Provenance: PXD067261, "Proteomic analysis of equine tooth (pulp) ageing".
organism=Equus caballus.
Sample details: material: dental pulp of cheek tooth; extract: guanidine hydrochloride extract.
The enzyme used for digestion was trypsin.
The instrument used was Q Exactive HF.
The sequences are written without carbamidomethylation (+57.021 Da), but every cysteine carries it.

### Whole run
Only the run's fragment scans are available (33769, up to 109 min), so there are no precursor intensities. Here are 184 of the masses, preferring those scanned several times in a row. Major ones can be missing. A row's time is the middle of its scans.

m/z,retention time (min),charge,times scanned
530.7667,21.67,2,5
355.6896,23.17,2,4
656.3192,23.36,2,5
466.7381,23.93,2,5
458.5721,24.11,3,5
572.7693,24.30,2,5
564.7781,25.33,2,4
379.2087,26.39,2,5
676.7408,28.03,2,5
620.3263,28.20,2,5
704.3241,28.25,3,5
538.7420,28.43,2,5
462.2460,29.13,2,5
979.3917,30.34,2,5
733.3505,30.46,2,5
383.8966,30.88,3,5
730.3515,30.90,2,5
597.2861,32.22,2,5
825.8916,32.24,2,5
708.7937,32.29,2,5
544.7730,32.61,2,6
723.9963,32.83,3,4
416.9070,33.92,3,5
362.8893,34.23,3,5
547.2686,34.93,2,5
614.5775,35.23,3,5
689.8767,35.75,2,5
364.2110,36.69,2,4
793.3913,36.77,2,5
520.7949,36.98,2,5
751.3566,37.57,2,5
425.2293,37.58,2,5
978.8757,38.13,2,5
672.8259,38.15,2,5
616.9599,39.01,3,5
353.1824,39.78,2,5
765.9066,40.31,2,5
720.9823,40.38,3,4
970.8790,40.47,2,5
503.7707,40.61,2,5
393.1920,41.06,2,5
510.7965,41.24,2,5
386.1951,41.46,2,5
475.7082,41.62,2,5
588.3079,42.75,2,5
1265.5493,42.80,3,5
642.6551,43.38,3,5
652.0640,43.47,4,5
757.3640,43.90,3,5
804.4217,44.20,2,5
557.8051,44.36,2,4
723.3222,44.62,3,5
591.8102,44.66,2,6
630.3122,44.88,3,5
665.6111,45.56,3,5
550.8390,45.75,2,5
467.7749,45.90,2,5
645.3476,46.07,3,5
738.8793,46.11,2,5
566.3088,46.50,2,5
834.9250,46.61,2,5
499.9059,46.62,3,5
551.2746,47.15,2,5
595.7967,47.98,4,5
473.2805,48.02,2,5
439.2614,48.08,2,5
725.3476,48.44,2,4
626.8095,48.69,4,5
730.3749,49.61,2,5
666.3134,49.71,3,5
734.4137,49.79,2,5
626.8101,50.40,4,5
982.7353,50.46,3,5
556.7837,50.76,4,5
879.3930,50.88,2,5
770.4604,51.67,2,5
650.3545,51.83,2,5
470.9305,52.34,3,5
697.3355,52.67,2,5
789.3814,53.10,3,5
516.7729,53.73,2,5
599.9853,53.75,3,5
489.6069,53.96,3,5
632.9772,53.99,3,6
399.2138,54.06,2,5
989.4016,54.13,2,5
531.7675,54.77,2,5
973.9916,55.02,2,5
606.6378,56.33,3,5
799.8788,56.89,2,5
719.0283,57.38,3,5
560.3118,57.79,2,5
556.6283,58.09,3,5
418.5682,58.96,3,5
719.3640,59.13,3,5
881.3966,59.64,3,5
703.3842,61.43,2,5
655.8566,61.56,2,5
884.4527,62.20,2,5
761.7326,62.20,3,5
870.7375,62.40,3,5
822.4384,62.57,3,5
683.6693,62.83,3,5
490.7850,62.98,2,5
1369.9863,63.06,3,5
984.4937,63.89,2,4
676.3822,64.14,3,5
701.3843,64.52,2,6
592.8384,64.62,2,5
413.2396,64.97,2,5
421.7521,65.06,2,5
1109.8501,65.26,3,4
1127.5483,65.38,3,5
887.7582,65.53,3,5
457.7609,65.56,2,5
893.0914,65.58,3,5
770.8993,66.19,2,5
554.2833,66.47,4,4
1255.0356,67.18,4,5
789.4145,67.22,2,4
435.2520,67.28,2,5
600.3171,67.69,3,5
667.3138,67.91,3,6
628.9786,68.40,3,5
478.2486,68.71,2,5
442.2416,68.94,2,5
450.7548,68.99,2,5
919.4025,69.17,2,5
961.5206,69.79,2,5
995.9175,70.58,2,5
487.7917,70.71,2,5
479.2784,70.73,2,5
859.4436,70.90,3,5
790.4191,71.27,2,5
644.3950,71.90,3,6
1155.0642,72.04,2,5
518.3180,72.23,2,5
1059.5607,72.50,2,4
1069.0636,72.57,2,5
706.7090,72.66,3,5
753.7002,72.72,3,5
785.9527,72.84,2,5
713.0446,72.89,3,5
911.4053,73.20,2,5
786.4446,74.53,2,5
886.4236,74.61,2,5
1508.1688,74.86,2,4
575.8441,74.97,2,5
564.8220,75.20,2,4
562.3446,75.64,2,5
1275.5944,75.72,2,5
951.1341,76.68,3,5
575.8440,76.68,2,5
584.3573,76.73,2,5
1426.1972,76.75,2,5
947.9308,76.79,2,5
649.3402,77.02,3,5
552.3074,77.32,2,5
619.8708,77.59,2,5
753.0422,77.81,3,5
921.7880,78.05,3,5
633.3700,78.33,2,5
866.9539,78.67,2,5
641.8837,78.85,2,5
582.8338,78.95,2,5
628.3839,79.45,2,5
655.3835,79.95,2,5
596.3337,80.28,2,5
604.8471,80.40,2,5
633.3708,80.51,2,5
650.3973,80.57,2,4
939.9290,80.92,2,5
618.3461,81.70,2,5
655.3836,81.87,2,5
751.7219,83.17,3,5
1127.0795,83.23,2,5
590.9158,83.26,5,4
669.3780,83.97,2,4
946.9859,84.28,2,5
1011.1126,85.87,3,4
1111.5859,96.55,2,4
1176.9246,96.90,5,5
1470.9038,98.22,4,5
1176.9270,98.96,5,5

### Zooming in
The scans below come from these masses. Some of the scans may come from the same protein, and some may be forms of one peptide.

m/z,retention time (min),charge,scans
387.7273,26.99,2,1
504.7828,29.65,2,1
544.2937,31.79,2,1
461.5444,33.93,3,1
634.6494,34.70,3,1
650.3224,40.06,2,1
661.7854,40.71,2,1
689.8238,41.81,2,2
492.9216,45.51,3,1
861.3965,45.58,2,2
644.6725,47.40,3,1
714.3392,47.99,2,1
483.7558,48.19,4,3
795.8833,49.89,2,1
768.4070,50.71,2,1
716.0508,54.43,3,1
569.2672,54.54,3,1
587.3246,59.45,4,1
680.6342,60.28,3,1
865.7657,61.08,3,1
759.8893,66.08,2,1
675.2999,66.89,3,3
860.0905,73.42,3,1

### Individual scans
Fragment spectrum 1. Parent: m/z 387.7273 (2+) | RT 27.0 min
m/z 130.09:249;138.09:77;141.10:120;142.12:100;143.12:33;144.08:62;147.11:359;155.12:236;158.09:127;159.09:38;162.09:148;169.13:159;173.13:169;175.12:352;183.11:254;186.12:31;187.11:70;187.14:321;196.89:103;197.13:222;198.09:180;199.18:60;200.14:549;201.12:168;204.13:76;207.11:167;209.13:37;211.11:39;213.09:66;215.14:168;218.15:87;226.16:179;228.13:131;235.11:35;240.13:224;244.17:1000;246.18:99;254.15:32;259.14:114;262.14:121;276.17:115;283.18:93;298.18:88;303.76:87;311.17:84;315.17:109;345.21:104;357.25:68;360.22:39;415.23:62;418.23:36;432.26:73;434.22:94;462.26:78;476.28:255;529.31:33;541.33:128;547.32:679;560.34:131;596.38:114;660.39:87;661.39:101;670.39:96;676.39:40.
Peptide call: NLASITR
Estimated confidence: fairly high, 95%
Runners-up: none
Ion assignments:
ion	m/z
y1-NH3	158.09
y1	175.12
a2	200.14
b2-NH3	211.11
b2	228.13
y2-NH3	259.14
y2	276.17
y4	476.28
y5-H2O	529.31
y5	547.32

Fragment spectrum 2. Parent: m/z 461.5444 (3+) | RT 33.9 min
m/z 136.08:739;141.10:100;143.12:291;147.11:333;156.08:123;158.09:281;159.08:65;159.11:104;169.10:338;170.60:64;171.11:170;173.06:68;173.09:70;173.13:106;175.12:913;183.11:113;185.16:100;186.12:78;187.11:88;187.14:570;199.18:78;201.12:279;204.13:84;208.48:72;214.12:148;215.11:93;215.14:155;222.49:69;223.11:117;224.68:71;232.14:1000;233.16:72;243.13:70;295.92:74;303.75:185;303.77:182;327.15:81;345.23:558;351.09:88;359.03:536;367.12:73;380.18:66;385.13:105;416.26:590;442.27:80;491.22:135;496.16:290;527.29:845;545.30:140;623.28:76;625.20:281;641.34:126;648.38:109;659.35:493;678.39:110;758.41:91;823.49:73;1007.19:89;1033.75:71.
Peptide call: VNEEEVGGEALGR, carrying an aluminium ion in place of three protons (+23.958 Da) at an undetermined site
Estimated confidence: fairly high, 90%
Runners-up: none
Ion assignments:
ion	m/z
int(LG-CO)	143.12
y1-NH3	158.09
int(LG)	171.11
y1	175.12
a2	186.12
b2	214.12
y2-NH3	215.11
y2	232.14
y3	345.23
b3	367.12
y4	416.26
b4	496.16
y5-H2O	527.29
y5	545.30
b5	625.20
y7-H2O	641.34
y7	659.35
y8	758.41

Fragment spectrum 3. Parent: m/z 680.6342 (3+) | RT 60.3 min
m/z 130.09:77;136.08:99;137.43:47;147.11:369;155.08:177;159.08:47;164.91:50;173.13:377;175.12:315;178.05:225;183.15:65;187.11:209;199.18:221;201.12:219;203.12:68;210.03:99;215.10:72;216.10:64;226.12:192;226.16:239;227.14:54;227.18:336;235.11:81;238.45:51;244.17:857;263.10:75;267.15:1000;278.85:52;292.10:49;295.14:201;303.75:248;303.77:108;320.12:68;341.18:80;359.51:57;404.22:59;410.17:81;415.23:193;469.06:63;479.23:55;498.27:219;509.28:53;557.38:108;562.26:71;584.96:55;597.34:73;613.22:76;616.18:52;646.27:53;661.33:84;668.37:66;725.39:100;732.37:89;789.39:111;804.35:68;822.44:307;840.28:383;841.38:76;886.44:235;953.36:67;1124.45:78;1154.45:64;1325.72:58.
Peptide call: FFDSFGDLSNPGAVM(ox)GNPK + an aluminium ion in place of three protons (+23.958 Da) (site open)
Estimated confidence: fairly high, 90%
Runners-up: none
Ion assignments:
ion	m/z
y1-NH3	130.09
y1	147.11
int(PG)	155.08
int(LS-CO)	173.13
int(LS)	201.12
int(PGA)	226.12
y2-H2O	226.16
y2-NH3	227.14
int(SF)	235.11
y2	244.17
int(FD)	263.10
a2	267.15
b2	295.14
y3-NH3	341.18
b3	410.17
y4	415.23
y5-CH4SO	498.27
y5	562.26
y6-CH4SO	597.34
y6	661.33
y7-CH4SO	668.37
y8-CH4SO	725.39
y7	732.37
y8	789.39
y9-CH4SO	822.44
b7	840.28
y9	886.44
b8	953.36
b10	1154.45

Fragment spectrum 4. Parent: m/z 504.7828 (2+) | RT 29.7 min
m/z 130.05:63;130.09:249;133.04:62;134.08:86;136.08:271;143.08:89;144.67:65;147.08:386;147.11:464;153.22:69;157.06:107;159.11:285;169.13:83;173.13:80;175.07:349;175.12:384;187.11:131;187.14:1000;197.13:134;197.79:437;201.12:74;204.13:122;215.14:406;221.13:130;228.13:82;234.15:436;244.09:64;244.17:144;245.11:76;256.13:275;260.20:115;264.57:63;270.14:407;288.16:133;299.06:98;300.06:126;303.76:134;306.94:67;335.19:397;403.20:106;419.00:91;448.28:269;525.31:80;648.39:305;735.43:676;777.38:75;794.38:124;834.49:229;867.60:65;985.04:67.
Peptide call: SSVSTVLTSK
Estimated confidence: high, 99%
Runners-up: none
Ion assignments:
ion	m/z
y1-NH3	130.09
a2	147.08
y1	147.11
b2-H2O	157.06
int(SV-CO)	159.11
int(TV-CO)	173.13
b2	175.07
int(SV)	187.11
int(LT-CO)	187.14
int(LT-H2O)	197.13
int(TV)	201.12
int(LT)	215.14
y2	234.15
b3-H2O	256.13
int(VST-H2O)	270.14
int(VST)	288.16
y3	335.19
y4	448.28
y6	648.39
y7	735.43
y8	834.49

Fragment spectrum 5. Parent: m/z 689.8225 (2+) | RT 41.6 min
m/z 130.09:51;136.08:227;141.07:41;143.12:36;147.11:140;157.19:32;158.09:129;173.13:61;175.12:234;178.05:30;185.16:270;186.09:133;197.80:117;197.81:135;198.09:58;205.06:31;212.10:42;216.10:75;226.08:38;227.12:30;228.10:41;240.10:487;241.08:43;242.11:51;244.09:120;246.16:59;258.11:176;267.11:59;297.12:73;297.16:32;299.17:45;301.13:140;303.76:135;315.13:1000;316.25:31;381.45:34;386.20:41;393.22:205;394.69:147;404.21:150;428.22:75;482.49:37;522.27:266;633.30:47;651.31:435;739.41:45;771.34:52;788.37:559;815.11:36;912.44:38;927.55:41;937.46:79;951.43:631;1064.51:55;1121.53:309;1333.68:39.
Peptide call: (ac)-SQGLYHEEFAR
Estimated confidence: high, 99%
Runners-up: none
Ion assignments:
ion	m/z
Y immonium	136.08
y1-NH3	158.09
y1	175.12
int(QG)	186.09
b2-H2O	240.10
b2-NH3	241.08
y2	246.16
b2	258.11
int(HE)	267.11
b3-H2O	297.12
int(QGL)	299.17
int(YH)	301.13
b3	315.13
y3	393.22
y6++	394.69
b4	428.22
y4	522.27
y5-H2O	633.30
y5	651.31
y6-NH3	771.34
y6	788.37
y7	951.43
y8	1064.51
y9	1121.53

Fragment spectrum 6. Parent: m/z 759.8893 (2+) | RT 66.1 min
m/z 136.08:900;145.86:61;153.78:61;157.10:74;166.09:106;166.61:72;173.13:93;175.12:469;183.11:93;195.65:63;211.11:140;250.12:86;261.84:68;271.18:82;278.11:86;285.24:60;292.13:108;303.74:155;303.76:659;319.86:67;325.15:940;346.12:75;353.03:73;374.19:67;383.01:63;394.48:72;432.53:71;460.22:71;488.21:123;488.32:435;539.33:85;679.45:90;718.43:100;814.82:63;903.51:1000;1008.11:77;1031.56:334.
Peptide call: (pyro)-QVNYQGQMVSLIR
Estimated confidence: high, 99%
Runners-up: none
Ion assignments:
ion	m/z
Y immonium	136.08
y1	175.12
a2	183.11
b2	211.11
int(NY-CO)	250.12
y2-NH3	271.18
int(NY)	278.11
int(YQ)	292.13
b3	325.15
a4	460.22
b4	488.21
y4	488.32
y6	718.43
y8	903.51
y9	1031.56

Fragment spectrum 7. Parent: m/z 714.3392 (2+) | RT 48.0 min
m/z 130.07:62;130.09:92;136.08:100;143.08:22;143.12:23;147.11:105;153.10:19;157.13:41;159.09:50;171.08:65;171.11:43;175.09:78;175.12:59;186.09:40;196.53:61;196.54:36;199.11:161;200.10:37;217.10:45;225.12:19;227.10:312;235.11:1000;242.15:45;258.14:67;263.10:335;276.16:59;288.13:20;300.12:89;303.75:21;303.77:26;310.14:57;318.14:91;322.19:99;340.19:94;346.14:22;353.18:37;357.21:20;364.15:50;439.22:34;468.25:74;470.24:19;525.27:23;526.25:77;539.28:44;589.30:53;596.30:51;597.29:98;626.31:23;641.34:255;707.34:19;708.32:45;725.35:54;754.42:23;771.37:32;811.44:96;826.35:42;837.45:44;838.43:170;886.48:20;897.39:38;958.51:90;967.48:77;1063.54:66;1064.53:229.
Peptide call: DFTPELQASYQ(deam)K
Estimated confidence: high, 99%
Runners-up: none
Ion assignments:
ion	m/z
y1-NH3	130.09
Y immonium	136.08
y1	147.11
int(TP-CO)	171.11
int(TP)	199.11
int(QA)	200.10
int(PE)	227.10
a2	235.11
int(LQ)	242.15
y2-H2O	258.14
b2	263.10
y2	276.16
int(PEL)	340.19
b3-H2O	346.14
b3	364.15
y3	439.22
int(PELQ)	468.25
y4	526.25
int(PELQA)	539.28
y5	597.29
int(PELQAS)	626.31
y6-H2O	707.34
y6-NH3	708.32
y6	725.35
y7	838.43
y8	967.48
y9	1064.53

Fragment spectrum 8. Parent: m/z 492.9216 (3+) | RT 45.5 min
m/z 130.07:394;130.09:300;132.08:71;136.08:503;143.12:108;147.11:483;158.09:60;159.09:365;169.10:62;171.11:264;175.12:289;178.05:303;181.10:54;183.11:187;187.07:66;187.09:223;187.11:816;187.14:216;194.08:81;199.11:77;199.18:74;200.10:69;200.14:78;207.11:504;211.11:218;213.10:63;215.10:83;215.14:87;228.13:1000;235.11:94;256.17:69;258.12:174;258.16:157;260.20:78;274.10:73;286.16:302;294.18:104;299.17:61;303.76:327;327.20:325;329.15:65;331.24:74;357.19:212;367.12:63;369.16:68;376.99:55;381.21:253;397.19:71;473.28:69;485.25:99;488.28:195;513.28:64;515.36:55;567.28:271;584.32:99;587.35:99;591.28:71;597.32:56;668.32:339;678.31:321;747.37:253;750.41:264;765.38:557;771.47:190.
Peptide call: VQVWAQPTGESFK
Estimated confidence: high, 99%
Runners-up: none
Ion assignments:
ion	m/z
y1-NH3	130.09
y1	147.11
W immonium	159.09
a2	200.14
b2-NH3	211.11
b2	228.13
int(GES)	274.10
y2	294.18
b3	327.20
int(VWA)	357.19
y3	381.21
int(QVWA)	485.25
b4	513.28
y5	567.28
b5	584.32
y6	668.32
y7-H2O	747.37
y7	765.38

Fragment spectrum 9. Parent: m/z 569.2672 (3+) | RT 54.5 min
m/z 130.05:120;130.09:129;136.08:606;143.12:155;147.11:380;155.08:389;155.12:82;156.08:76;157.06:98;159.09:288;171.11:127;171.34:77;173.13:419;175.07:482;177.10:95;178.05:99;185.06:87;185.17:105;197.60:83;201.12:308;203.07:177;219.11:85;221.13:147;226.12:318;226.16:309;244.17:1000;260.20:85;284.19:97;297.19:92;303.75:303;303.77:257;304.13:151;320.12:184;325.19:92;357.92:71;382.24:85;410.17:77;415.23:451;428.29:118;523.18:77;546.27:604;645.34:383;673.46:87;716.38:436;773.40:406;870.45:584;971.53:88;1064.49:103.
Compared with scan 3, this peptide measures about 334.10 Da lighter. Shared peaks include scan 3's y1, y2 and y4.
Peptide call: DSFGDLSNPGAVMGNPK
Estimated confidence: high, 99%
Runners-up: none
Ion assignments:
ion	m/z
y1-NH3	130.09
int(AV-CO)	143.12
y1	147.11
int(PG)	155.08
int(AV)	171.11
int(LS-CO)	173.13
a2	175.07
b2-H2O	185.06
int(LS)	201.12
b2	203.07
int(PGA)	226.12
y2-H2O	226.16
y2	244.17
int(FGD)	320.12
int(PGAV)	325.19
y4	415.23
y5	546.27
y6	645.34
y7	716.38
y8	773.40
y9	870.45

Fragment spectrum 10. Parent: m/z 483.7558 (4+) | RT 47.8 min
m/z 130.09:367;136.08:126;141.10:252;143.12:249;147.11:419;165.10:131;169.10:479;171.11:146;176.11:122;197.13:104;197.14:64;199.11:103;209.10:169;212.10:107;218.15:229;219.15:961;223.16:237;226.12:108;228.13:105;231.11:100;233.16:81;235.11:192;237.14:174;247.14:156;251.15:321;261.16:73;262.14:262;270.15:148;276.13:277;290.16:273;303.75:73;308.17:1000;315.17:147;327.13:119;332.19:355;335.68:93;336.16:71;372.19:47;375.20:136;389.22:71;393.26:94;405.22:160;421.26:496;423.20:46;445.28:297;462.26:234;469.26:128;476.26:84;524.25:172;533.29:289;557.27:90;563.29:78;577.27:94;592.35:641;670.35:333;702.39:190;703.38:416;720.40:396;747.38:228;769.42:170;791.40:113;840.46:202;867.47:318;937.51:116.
Peptide call: AVHLPNDFTPAVHASLDK
Estimated confidence: high, 99%
Runners-up: none
Ion assignments:
ion	m/z
y1-NH3	130.09
a2	143.12
y1	147.11
b2	171.11
y2	262.14
int(TPA)	270.15
b3-H2O	290.16
b3	308.17
int(PND)	327.13
y6++	335.68
a4	393.26
int(PAVH)	405.22
b4	421.26
y4	462.26
y9++	469.26
int(PAVHA)	476.26
y5	533.29
int(PAVHAS)	563.29
y6	670.35
b7	747.38
y7	769.42
y8	840.46
y9	937.51

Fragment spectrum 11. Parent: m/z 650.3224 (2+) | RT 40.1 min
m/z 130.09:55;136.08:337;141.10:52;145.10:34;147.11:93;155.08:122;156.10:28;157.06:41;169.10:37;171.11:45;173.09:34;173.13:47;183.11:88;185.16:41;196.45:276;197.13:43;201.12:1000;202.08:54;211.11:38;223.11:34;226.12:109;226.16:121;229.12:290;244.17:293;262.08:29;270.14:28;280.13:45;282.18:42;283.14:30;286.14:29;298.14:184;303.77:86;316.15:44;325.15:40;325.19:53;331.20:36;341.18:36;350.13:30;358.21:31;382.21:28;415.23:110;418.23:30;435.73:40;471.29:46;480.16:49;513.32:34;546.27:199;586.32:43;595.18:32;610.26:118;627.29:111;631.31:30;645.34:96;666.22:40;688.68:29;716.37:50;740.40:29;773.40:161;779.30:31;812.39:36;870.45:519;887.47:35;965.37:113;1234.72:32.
Relative to scan 9, this peptide measures about 406.15 Da lighter. Recurring here: that scan's y1, y2, y4, y5, y6, y7, y8 and y9.
Peptide call: DLSNPGAVMGNPK
Estimated confidence: high, 99%
Runners-up: none
Ion assignments:
ion	m/z
y1-NH3	130.09
y1	147.11
int(PG)	155.08
int(AV)	171.11
a2	201.12
int(SN)	202.08
b2-H2O	211.11
int(PGA)	226.12
y2-H2O	226.16
b2	229.12
y2	244.17
b3-H2O	298.14
b3	316.15
int(PGAV)	325.19
y3-NH3	341.18
y3	358.21
y4	415.23
y9++	435.73
y5	546.27
y6	645.34
y7	716.37
y8	773.40
y9	870.45

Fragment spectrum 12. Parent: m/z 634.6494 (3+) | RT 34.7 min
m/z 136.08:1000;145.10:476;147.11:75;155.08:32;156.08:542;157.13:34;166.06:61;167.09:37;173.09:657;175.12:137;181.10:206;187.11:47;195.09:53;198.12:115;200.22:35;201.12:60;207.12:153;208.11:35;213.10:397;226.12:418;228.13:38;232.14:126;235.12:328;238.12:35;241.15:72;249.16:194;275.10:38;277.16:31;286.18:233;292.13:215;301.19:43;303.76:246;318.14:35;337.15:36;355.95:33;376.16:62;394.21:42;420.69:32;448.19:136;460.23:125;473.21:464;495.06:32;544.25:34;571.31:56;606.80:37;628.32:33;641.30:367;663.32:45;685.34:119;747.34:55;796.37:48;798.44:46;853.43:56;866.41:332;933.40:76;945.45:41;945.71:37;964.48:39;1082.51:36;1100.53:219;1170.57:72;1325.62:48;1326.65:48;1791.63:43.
Peptide call: TAIYQPQPHPQPAPYGH
Estimated confidence: high, 99%
Runners-up: none
Ion assignments:
ion	m/z
Y immonium	136.08
a2	145.10
b2-H2O	155.08
y1	156.08
b2	173.09
y2-H2O	195.09
int(QP-CO)	198.12
int(PH-CO)	207.12
y2	213.10
int(QP)	226.12
int(PH)	235.12
int(IY-CO)	249.16
int(IY)	277.16
b3	286.18
int(YQ)	292.13
int(PYG)	318.14
y3	376.16
int(PQPA)	394.21
int(PQPH)	460.23
y4	473.21
y5	544.25
int(PHPQPA)	628.32
y6	641.30
y12++	663.32
int(PQPHPQ)	685.34
y8	866.41
y10	1100.53

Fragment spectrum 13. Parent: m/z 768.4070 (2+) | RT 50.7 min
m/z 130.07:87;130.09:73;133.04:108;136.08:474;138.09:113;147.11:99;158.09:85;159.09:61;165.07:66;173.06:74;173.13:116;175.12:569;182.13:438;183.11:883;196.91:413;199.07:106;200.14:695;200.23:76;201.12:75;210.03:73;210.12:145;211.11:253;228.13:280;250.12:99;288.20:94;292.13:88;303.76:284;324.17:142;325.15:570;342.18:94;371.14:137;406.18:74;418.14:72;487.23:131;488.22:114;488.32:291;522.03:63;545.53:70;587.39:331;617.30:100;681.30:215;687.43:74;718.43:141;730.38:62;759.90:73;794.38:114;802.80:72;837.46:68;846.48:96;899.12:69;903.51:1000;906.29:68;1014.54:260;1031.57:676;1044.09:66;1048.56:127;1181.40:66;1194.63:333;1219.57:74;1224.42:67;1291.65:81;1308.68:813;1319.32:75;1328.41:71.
Against scan 6, this peptide measures about 17.04 Da heavier. The peaks in common include scan 6's y1, y4, y6, y8 and y9.
Peptide call: QVNYQGQMVSLIR
Estimated confidence: high, 99%
Runners-up: none
Ion assignments:
ion	m/z
Y immonium	136.08
y1-NH3	158.09
int(SL-CO)	173.13
y1	175.12
int(SL-H2O)	183.11
a2	200.14
int(SL)	201.12
b2-H2O	210.12
b2-NH3	211.11
b2	228.13
y2	288.20
int(YQ)	292.13
b3-H2O	324.17
b3-NH3	325.15
b3	342.18
b4-H2O	487.23
b4-NH3	488.22
y4	488.32
y5	587.39
y6	718.43
precursor-NH3++	759.90
y7	846.48
y8	903.51
y9-NH3	1014.54
y9	1031.57
y10	1194.63
y11-NH3	1291.65
y11	1308.68

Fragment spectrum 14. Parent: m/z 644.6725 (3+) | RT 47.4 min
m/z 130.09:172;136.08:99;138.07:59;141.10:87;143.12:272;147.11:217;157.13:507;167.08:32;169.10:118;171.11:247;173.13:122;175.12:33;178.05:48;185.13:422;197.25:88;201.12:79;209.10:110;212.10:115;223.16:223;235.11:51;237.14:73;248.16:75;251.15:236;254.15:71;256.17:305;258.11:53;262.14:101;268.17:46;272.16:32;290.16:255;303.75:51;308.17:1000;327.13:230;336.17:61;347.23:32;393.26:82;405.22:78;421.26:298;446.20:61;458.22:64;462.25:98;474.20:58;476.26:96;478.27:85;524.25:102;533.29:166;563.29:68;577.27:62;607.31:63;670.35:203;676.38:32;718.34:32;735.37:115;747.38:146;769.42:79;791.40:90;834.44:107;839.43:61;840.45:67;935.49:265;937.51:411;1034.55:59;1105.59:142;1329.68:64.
The same neutral mass as scan 10, at another charge and at about the same time. The peaks in common include scan 10's y1, y2, y4, y5, y6, y7, y8 and y9.
Peptide call: AVHLPNDFTPAVHASLDK
Estimated confidence: high, 99%
Runners-up: none
Ion assignments:
ion	m/z
y1-NH3	130.09
int(PA-CO)	141.10
a2	143.12
y1	147.11
int(PA)	169.10
b2	171.11
int(SL-CO)	173.13
int(SL)	201.12
int(HA)	209.10
int(PN)	212.10
int(HL-CO)	223.16
int(VH)	237.14
int(HL)	251.15
int(ASL-H2O)	254.15
y2	262.14
int(PAV)	268.17
int(ASL)	272.16
b3-H2O	290.16
b3	308.17
int(PND)	327.13
a4	393.26
int(PAVH)	405.22
b4	421.26
y4	462.25
int(PNDF)	474.20
int(PAVHA)	476.26
y5	533.29
int(PAVHAS)	563.29
y6	670.35
b7	747.38
y7	769.42
y8	840.45
y9	937.51

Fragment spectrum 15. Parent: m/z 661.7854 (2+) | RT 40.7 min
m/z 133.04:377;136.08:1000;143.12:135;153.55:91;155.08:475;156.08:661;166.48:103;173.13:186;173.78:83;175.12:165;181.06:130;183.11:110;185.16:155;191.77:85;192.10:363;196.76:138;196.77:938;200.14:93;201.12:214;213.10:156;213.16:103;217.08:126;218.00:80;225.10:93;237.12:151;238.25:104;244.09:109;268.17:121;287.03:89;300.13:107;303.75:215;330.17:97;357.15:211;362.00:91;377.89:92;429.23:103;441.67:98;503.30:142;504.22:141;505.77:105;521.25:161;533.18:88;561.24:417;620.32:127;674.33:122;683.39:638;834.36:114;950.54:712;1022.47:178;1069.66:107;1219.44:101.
Peptide call: LSCQCLGFGSGH
Estimated confidence: high, 99%
Runners-up: none
Ion assignments:
ion	m/z
C(cam) immonium	133.04
y1	156.08
a2	173.13
b2-H2O	183.11
b2	201.12
y2	213.10
y3	300.13
y4	357.15
y5	504.22
y6	561.24
y7	674.33
y8	834.36

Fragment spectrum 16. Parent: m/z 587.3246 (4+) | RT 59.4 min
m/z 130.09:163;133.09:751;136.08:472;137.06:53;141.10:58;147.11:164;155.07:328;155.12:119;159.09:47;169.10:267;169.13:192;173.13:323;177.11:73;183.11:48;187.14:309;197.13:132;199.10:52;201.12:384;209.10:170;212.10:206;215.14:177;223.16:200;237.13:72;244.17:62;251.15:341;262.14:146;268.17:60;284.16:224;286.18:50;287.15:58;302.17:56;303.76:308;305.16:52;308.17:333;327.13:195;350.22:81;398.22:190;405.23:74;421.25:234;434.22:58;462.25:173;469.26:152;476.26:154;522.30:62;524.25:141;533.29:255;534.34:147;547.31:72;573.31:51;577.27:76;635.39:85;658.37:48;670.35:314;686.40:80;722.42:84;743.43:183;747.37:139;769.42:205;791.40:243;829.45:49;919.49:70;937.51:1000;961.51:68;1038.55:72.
Against scan 14, this peptide measures about 414.27 Da heavier. The peaks in common include that scan's y1, y2, y4, y5, y6, y7 and y9.
Peptide call: LSTLAVHLPNDFTPAVHASLDK
Estimated confidence: fairly high, 90%
Runners-up: none
Ion assignments:
ion	m/z
y1-NH3	130.09
y1	147.11
a2	173.13
b2-H2O	183.11
b2	201.12
y2	262.14
int(PAV)	268.17
b3-H2O	284.16
int(TLA)	286.18
b3	302.17
int(AVH)	308.17
int(PND)	327.13
int(VHL)	350.22
int(PAVH)	405.23
int(LAVH)	421.25
y12+++	434.22
y4	462.25
y9++	469.26
int(PAVHA)	476.26
y5	533.29
y6	670.35
b7	722.42
y14-H2O++	747.37
y7	769.42
y9	937.51
y10	1038.55

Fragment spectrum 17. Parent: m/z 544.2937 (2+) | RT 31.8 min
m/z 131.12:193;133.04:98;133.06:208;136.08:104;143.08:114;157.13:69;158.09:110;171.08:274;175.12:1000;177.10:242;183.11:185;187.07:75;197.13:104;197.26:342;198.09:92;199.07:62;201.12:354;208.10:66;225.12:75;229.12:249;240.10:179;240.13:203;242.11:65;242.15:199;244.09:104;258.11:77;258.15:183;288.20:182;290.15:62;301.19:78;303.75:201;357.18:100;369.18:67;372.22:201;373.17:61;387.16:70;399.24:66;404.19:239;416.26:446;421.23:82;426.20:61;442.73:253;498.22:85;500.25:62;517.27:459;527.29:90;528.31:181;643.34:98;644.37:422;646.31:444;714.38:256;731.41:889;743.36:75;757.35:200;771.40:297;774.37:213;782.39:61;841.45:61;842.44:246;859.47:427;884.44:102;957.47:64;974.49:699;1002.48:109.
Peptide call: IDQSVEQLR
Estimated confidence: high, 99%
Runners-up: none
Ion assignments:
ion	m/z
y1-NH3	158.09
y1	175.12
a2	201.12
b2	229.12
int(EQ-H2O)	240.10
int(DQ)	244.09
int(EQ)	258.11
y2	288.20
b3	357.18
y3-NH3	399.24
y3	416.26
y7-H2O++	421.23
b4-H2O	426.20
y4-H2O	527.29
y5	644.37
y6-NH3	714.38
y6	731.41
y7-H2O	841.45
y7-NH3	842.44
y7	859.47
y8-NH3	957.47
y8	974.49
Likely co-fragmented peptide: LQEKEDLQELNDR/3 at m/z 543.94, with b2 242.15, y2 290.15, y3 404.19, y4 517.27, y5 646.31, b6 743.36, y6 774.37, y8 1002.48

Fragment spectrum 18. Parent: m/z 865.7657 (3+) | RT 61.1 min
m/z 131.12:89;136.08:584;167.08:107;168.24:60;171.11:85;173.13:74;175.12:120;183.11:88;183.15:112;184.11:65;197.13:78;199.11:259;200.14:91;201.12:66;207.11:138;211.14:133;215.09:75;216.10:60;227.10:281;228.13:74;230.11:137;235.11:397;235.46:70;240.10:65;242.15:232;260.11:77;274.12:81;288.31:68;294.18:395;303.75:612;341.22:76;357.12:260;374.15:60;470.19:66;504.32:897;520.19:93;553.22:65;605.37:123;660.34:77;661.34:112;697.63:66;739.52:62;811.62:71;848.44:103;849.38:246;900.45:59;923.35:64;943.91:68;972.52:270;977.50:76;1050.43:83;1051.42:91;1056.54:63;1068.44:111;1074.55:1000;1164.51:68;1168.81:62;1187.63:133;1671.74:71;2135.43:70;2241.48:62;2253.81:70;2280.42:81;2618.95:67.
Peptide call: QMNYSTNTQIQVLPEGGETPIFK
Estimated confidence: fairly high, 90%
Runners-up: none
Ion assignments:
ion	m/z
Y immonium	136.08
int(TP-CO)	171.11
int(LP-CO)	183.15
int(TP)	199.11
int(QV-CO)	200.14
int(LP)	211.14
int(TN)	216.10
int(PE)	227.10
int(QV)	228.13
int(TQ)	230.11
int(QI)	242.15
b2	260.11
y2	294.18
int(IQV)	341.22
b3-NH3	357.12
b3	374.15
int(PEGGE)	470.19
y4	504.32
b4-NH3	520.19
y5	605.37
y8	848.44
b8-NH3	923.35
y9	977.50
b9-H2O	1050.43
b9-NH3	1051.42
y10-H2O	1056.54
b9	1068.44
y10	1074.55
b10-NH3	1164.51
y11	1187.63

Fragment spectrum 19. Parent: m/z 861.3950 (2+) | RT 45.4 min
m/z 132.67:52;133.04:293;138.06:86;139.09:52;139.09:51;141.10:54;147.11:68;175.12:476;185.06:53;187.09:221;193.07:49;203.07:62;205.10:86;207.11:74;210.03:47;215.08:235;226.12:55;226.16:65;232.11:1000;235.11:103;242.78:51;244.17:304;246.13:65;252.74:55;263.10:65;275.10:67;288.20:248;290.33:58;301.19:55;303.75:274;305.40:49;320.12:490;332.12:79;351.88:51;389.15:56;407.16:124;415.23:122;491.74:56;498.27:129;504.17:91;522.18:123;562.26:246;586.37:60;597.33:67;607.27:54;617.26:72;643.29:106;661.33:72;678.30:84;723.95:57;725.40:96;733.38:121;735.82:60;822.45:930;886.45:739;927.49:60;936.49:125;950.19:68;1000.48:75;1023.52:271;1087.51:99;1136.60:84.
Relative to scan 9, the neutral mass is about 16.00 Da heavier. Recurring here: that scan's b2, y1, y2 and y4. Moved by the same mass: that scan's y5 to 562.26, y6 to 661.33, y9 to 886.45.
Peptide call: DSFGDLSNPGAVM(ox)GNPK
Estimated confidence: high, 98%
Runners-up: none
Ion assignments:
ion	m/z
y1	147.11
b2-H2O	185.06
b2	203.07
int(PGA)	226.12
y2-H2O	226.16
y2	244.17
int(FGD)	320.12
b3-H2O	332.12
b4-H2O	389.15
b4	407.16
y4	415.23
y5-CH4SO	498.27
b5-H2O	504.17
b5	522.18
y5	562.26
y6-CH4SO	597.33
b6-H2O	617.26
y6	661.33
y8-CH4SO	725.40
y9-CH4SO	822.45
y9	886.45
y10-CH4SO	936.49
y10	1000.48
y11-CH4SO	1023.52
y11	1087.51
y12-CH4SO	1136.60

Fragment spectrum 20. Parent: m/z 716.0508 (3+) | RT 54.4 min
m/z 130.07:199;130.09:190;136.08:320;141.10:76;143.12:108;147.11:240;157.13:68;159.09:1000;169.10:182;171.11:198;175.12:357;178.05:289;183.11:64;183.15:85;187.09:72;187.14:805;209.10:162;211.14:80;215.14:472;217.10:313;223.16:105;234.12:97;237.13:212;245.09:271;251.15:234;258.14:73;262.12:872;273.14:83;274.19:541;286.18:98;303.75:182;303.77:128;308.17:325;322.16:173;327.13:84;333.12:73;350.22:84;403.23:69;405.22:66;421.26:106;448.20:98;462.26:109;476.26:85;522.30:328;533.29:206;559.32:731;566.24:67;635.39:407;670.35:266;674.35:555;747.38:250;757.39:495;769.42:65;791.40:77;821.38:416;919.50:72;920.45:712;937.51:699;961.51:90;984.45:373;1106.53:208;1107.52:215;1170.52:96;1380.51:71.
Compared with scan 16, the neutral mass is about 200.14 Da lighter. The peaks in common include that scan's y1, y4, y5, y6, y7 and y9.
Peptide call: TLAVHLPNDFTPAVHASLDK
Estimated confidence: high, 99%
Runners-up: none
Ion assignments:
ion	m/z
y1-NH3	130.09
y1	147.11
a2	187.14
b2	215.14
y5-H2O++	258.14
b3	286.18
int(AVH)	308.17
int(PND)	327.13
int(VHL)	350.22
int(PAVH)	405.22
int(LAVH)	421.26
y4	462.26
int(PAVHA)	476.26
b5	522.30
y5	533.29
b6	635.39
y6	670.35
y14-H2O++	747.38
y7	769.42
y9-H2O	919.50
y9	937.51
b9	961.51

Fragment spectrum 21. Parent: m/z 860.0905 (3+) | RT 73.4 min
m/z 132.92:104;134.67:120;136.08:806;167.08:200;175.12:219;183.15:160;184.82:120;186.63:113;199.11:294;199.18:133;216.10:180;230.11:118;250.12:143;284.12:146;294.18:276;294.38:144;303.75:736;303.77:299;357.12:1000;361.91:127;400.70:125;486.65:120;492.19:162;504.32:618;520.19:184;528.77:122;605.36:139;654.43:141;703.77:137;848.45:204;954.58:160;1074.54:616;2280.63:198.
Compared with scan 18, the neutral mass is about 17.03 Da lighter. Shared peaks include scan 18's y2, y4, y5, y8 and y10. Shifted by that mass: scan 18's b3 to 357.12.
Peptide call: (pyro)-QMNYSTNTQIQVLPEGGETPIFK
Estimated confidence: fairly high, 90%
Runners-up: none
Ion assignments:
ion	m/z
Y immonium	136.08
int(TP)	199.11
int(TN)	216.10
int(TQ)	230.11
int(PEG)	284.12
y2	294.18
b3	357.12
a4	492.19
y4	504.32
b4	520.19
y10-H2O++	528.77
y5	605.36
y8	848.45
y10	1074.54

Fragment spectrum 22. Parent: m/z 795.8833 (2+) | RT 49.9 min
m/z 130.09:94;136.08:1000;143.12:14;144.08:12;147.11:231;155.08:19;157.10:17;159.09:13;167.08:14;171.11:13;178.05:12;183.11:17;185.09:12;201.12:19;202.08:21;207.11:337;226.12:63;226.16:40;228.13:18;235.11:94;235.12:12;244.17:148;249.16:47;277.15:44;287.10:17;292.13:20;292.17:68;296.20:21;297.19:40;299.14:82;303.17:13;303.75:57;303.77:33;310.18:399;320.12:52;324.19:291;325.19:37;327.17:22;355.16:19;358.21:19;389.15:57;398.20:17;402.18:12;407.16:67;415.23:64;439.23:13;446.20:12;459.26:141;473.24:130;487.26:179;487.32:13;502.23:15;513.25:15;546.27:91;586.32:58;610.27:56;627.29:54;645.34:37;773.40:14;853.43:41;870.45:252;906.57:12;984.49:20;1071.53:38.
Relative to scan 9, the neutral mass is about 115.03 Da lighter. The peaks in common include that scan's y1, y2, y4, y5, y6, y8 and y9.
Peptide call: SFGDLSNPGAVMGNPK
Estimated confidence: high, 99%
Runners-up: none
Ion assignments:
ion	m/z
y1-NH3	130.09
y1	147.11
a2	207.11
int(PGA)	226.12
y2-H2O	226.16
int(GAV)	228.13
b2	235.11
y2	244.17
b3	292.13
int(FGD)	320.12
int(PGAV)	325.19
y3	358.21
b4-H2O	389.15
y4-NH3	398.20
int(VMGN)	402.18
b4	407.16
y4	415.23
b5-H2O	502.23
int(PGAVMG)	513.25
y5	546.27
y6	645.34
y8	773.40
y9-NH3	853.43
y9	870.45
y10	984.49
y11	1071.53

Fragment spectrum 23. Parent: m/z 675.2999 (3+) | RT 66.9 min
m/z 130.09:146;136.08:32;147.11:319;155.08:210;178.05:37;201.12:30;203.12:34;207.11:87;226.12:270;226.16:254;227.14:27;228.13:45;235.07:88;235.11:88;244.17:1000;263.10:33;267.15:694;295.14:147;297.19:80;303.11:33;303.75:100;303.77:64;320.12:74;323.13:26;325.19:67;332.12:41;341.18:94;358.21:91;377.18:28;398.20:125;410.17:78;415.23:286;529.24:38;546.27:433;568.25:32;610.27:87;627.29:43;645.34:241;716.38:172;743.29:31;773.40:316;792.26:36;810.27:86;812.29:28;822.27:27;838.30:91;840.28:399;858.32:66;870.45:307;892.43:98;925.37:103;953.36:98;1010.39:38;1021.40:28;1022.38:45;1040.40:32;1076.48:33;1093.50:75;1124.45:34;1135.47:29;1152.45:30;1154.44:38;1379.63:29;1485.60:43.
Compared with scan 3, this peptide measures about 16.00 Da lighter. Shared peaks include that scan's b2, b3, b7, b8, b10, y1, y2 and y4. Shifted by that mass: scan 3's y5 to 546.27, y6 to 645.34, y7 to 716.38, y8 to 773.40, y9 to 870.45.
Peptide call: FFDSFGDLSNPGAVMGNPK with an aluminium ion in place of three protons (+23.958 Da) (unlocalised)
Estimated confidence: fairly high, 90%
Runners-up: none
Ion assignments:
ion	m/z
y1-NH3	130.09
y1	147.11
int(PG)	155.08
int(LS)	201.12
int(SF-CO)	207.11
int(PGA)	226.12
y2-H2O	226.16
y2-NH3	227.14
int(GAV)	228.13
int(SF)	235.11
y2	244.17
int(FD)	263.10
a2	267.15
b2	295.14
int(MGN)	303.11
int(PGAV)	325.19
y3-NH3	341.18
y3	358.21
y4-NH3	398.20
b3	410.17
y4	415.23
y5-NH3	529.24
y5	546.27
y6	645.34
y7	716.38
y8	773.40
a7	812.29
b7-H2O	822.27
b7	840.28
y9	870.45
a8	925.37
b8	953.36
b9-H2O	1022.38
b9	1040.40
b10	1154.44

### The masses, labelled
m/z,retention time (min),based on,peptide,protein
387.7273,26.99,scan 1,NLASITR,SCIN
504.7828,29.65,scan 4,SSVSTVLTSK,HBA (or a close relative)
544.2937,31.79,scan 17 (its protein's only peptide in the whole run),IDQSVEQLR,APOA4 (rests on one peptide)
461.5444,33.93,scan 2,VNEEEVGGEALGR with an aluminium ion in place of three protons (+23.958 Da); the site is not settled,HBB (or a close relative)
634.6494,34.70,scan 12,TAIYQPQPHPQPAPYGH,FN1
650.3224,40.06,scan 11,DLSNPGAVMGNPK,HBB (or a close relative)
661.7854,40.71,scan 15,LSCQCLGFGSGH,FN1
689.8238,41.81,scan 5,(ac)-SQGLYHEEFAR,SCIN
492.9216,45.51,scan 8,VQVWAQPTGESFK,AHSG
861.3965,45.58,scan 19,DSFGDLSNPGAVM(ox)GNPK,HBB (or a close relative)
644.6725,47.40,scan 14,AVHLPNDFTPAVHASLDK,HBA (or a close relative)
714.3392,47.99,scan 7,DFTPELQASYQ(deam)K,HBB (or a close relative)
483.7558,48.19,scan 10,AVHLPNDFTPAVHASLDK,HBA (or a close relative)
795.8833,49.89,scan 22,SFGDLSNPGAVMGNPK,HBB (or a close relative)
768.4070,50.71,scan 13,QVNYQGQMVSLIR,CAPN1
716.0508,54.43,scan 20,TLAVHLPNDFTPAVHASLDK,HBA (or a close relative)
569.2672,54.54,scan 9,DSFGDLSNPGAVMGNPK,HBB (or a close relative)
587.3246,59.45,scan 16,LSTLAVHLPNDFTPAVHASLDK,HBA (or a close relative)
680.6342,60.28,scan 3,FFDSFGDLSNPGAVM(ox)GNPK with an aluminium ion in place of three protons (+23.958 Da) (unlocalised),HBB (or a close relative)
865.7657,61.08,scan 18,QMNYSTNTQIQVLPEGGETPIFK,SCIN
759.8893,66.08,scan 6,(pyro)-QVNYQGQMVSLIR,CAPN1
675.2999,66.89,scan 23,"FFDSFGDLSNPGAVMGNPK, carrying an aluminium ion in place of three protons (+23.958 Da) at an undetermined site",HBB (or a close relative)
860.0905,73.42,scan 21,(pyro)-QMNYSTNTQIQVLPEGGETPIFK,SCIN

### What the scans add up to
- Scans 1, 5, 18 and 21: 3 peptides of Scinderin (SCIN, A0A3Q2KS36). These scans cover residues 2-12, 319-341 and 518-524 of its 714 residues.
- Scans 2, 3, 7, 9, 11, 19, 22 and 23: 6 peptides of Hemoglobin subunit beta (HBB, P02062). These scans cover residues 18-30, 41-59 and 121-132 of its 146 residues.
- Scans 4, 10, 14, 16 and 20: 4 peptides of Hemoglobin subunit alpha (HBA, P01958). These scans cover residues 107-128 and 131-140 of its 142 residues.
- Scans 12 and 15: 2 peptides of Fibronectin (FN1, Q28377). These scans cover residues 291-307 and 2322-2333 of its 2477 residues.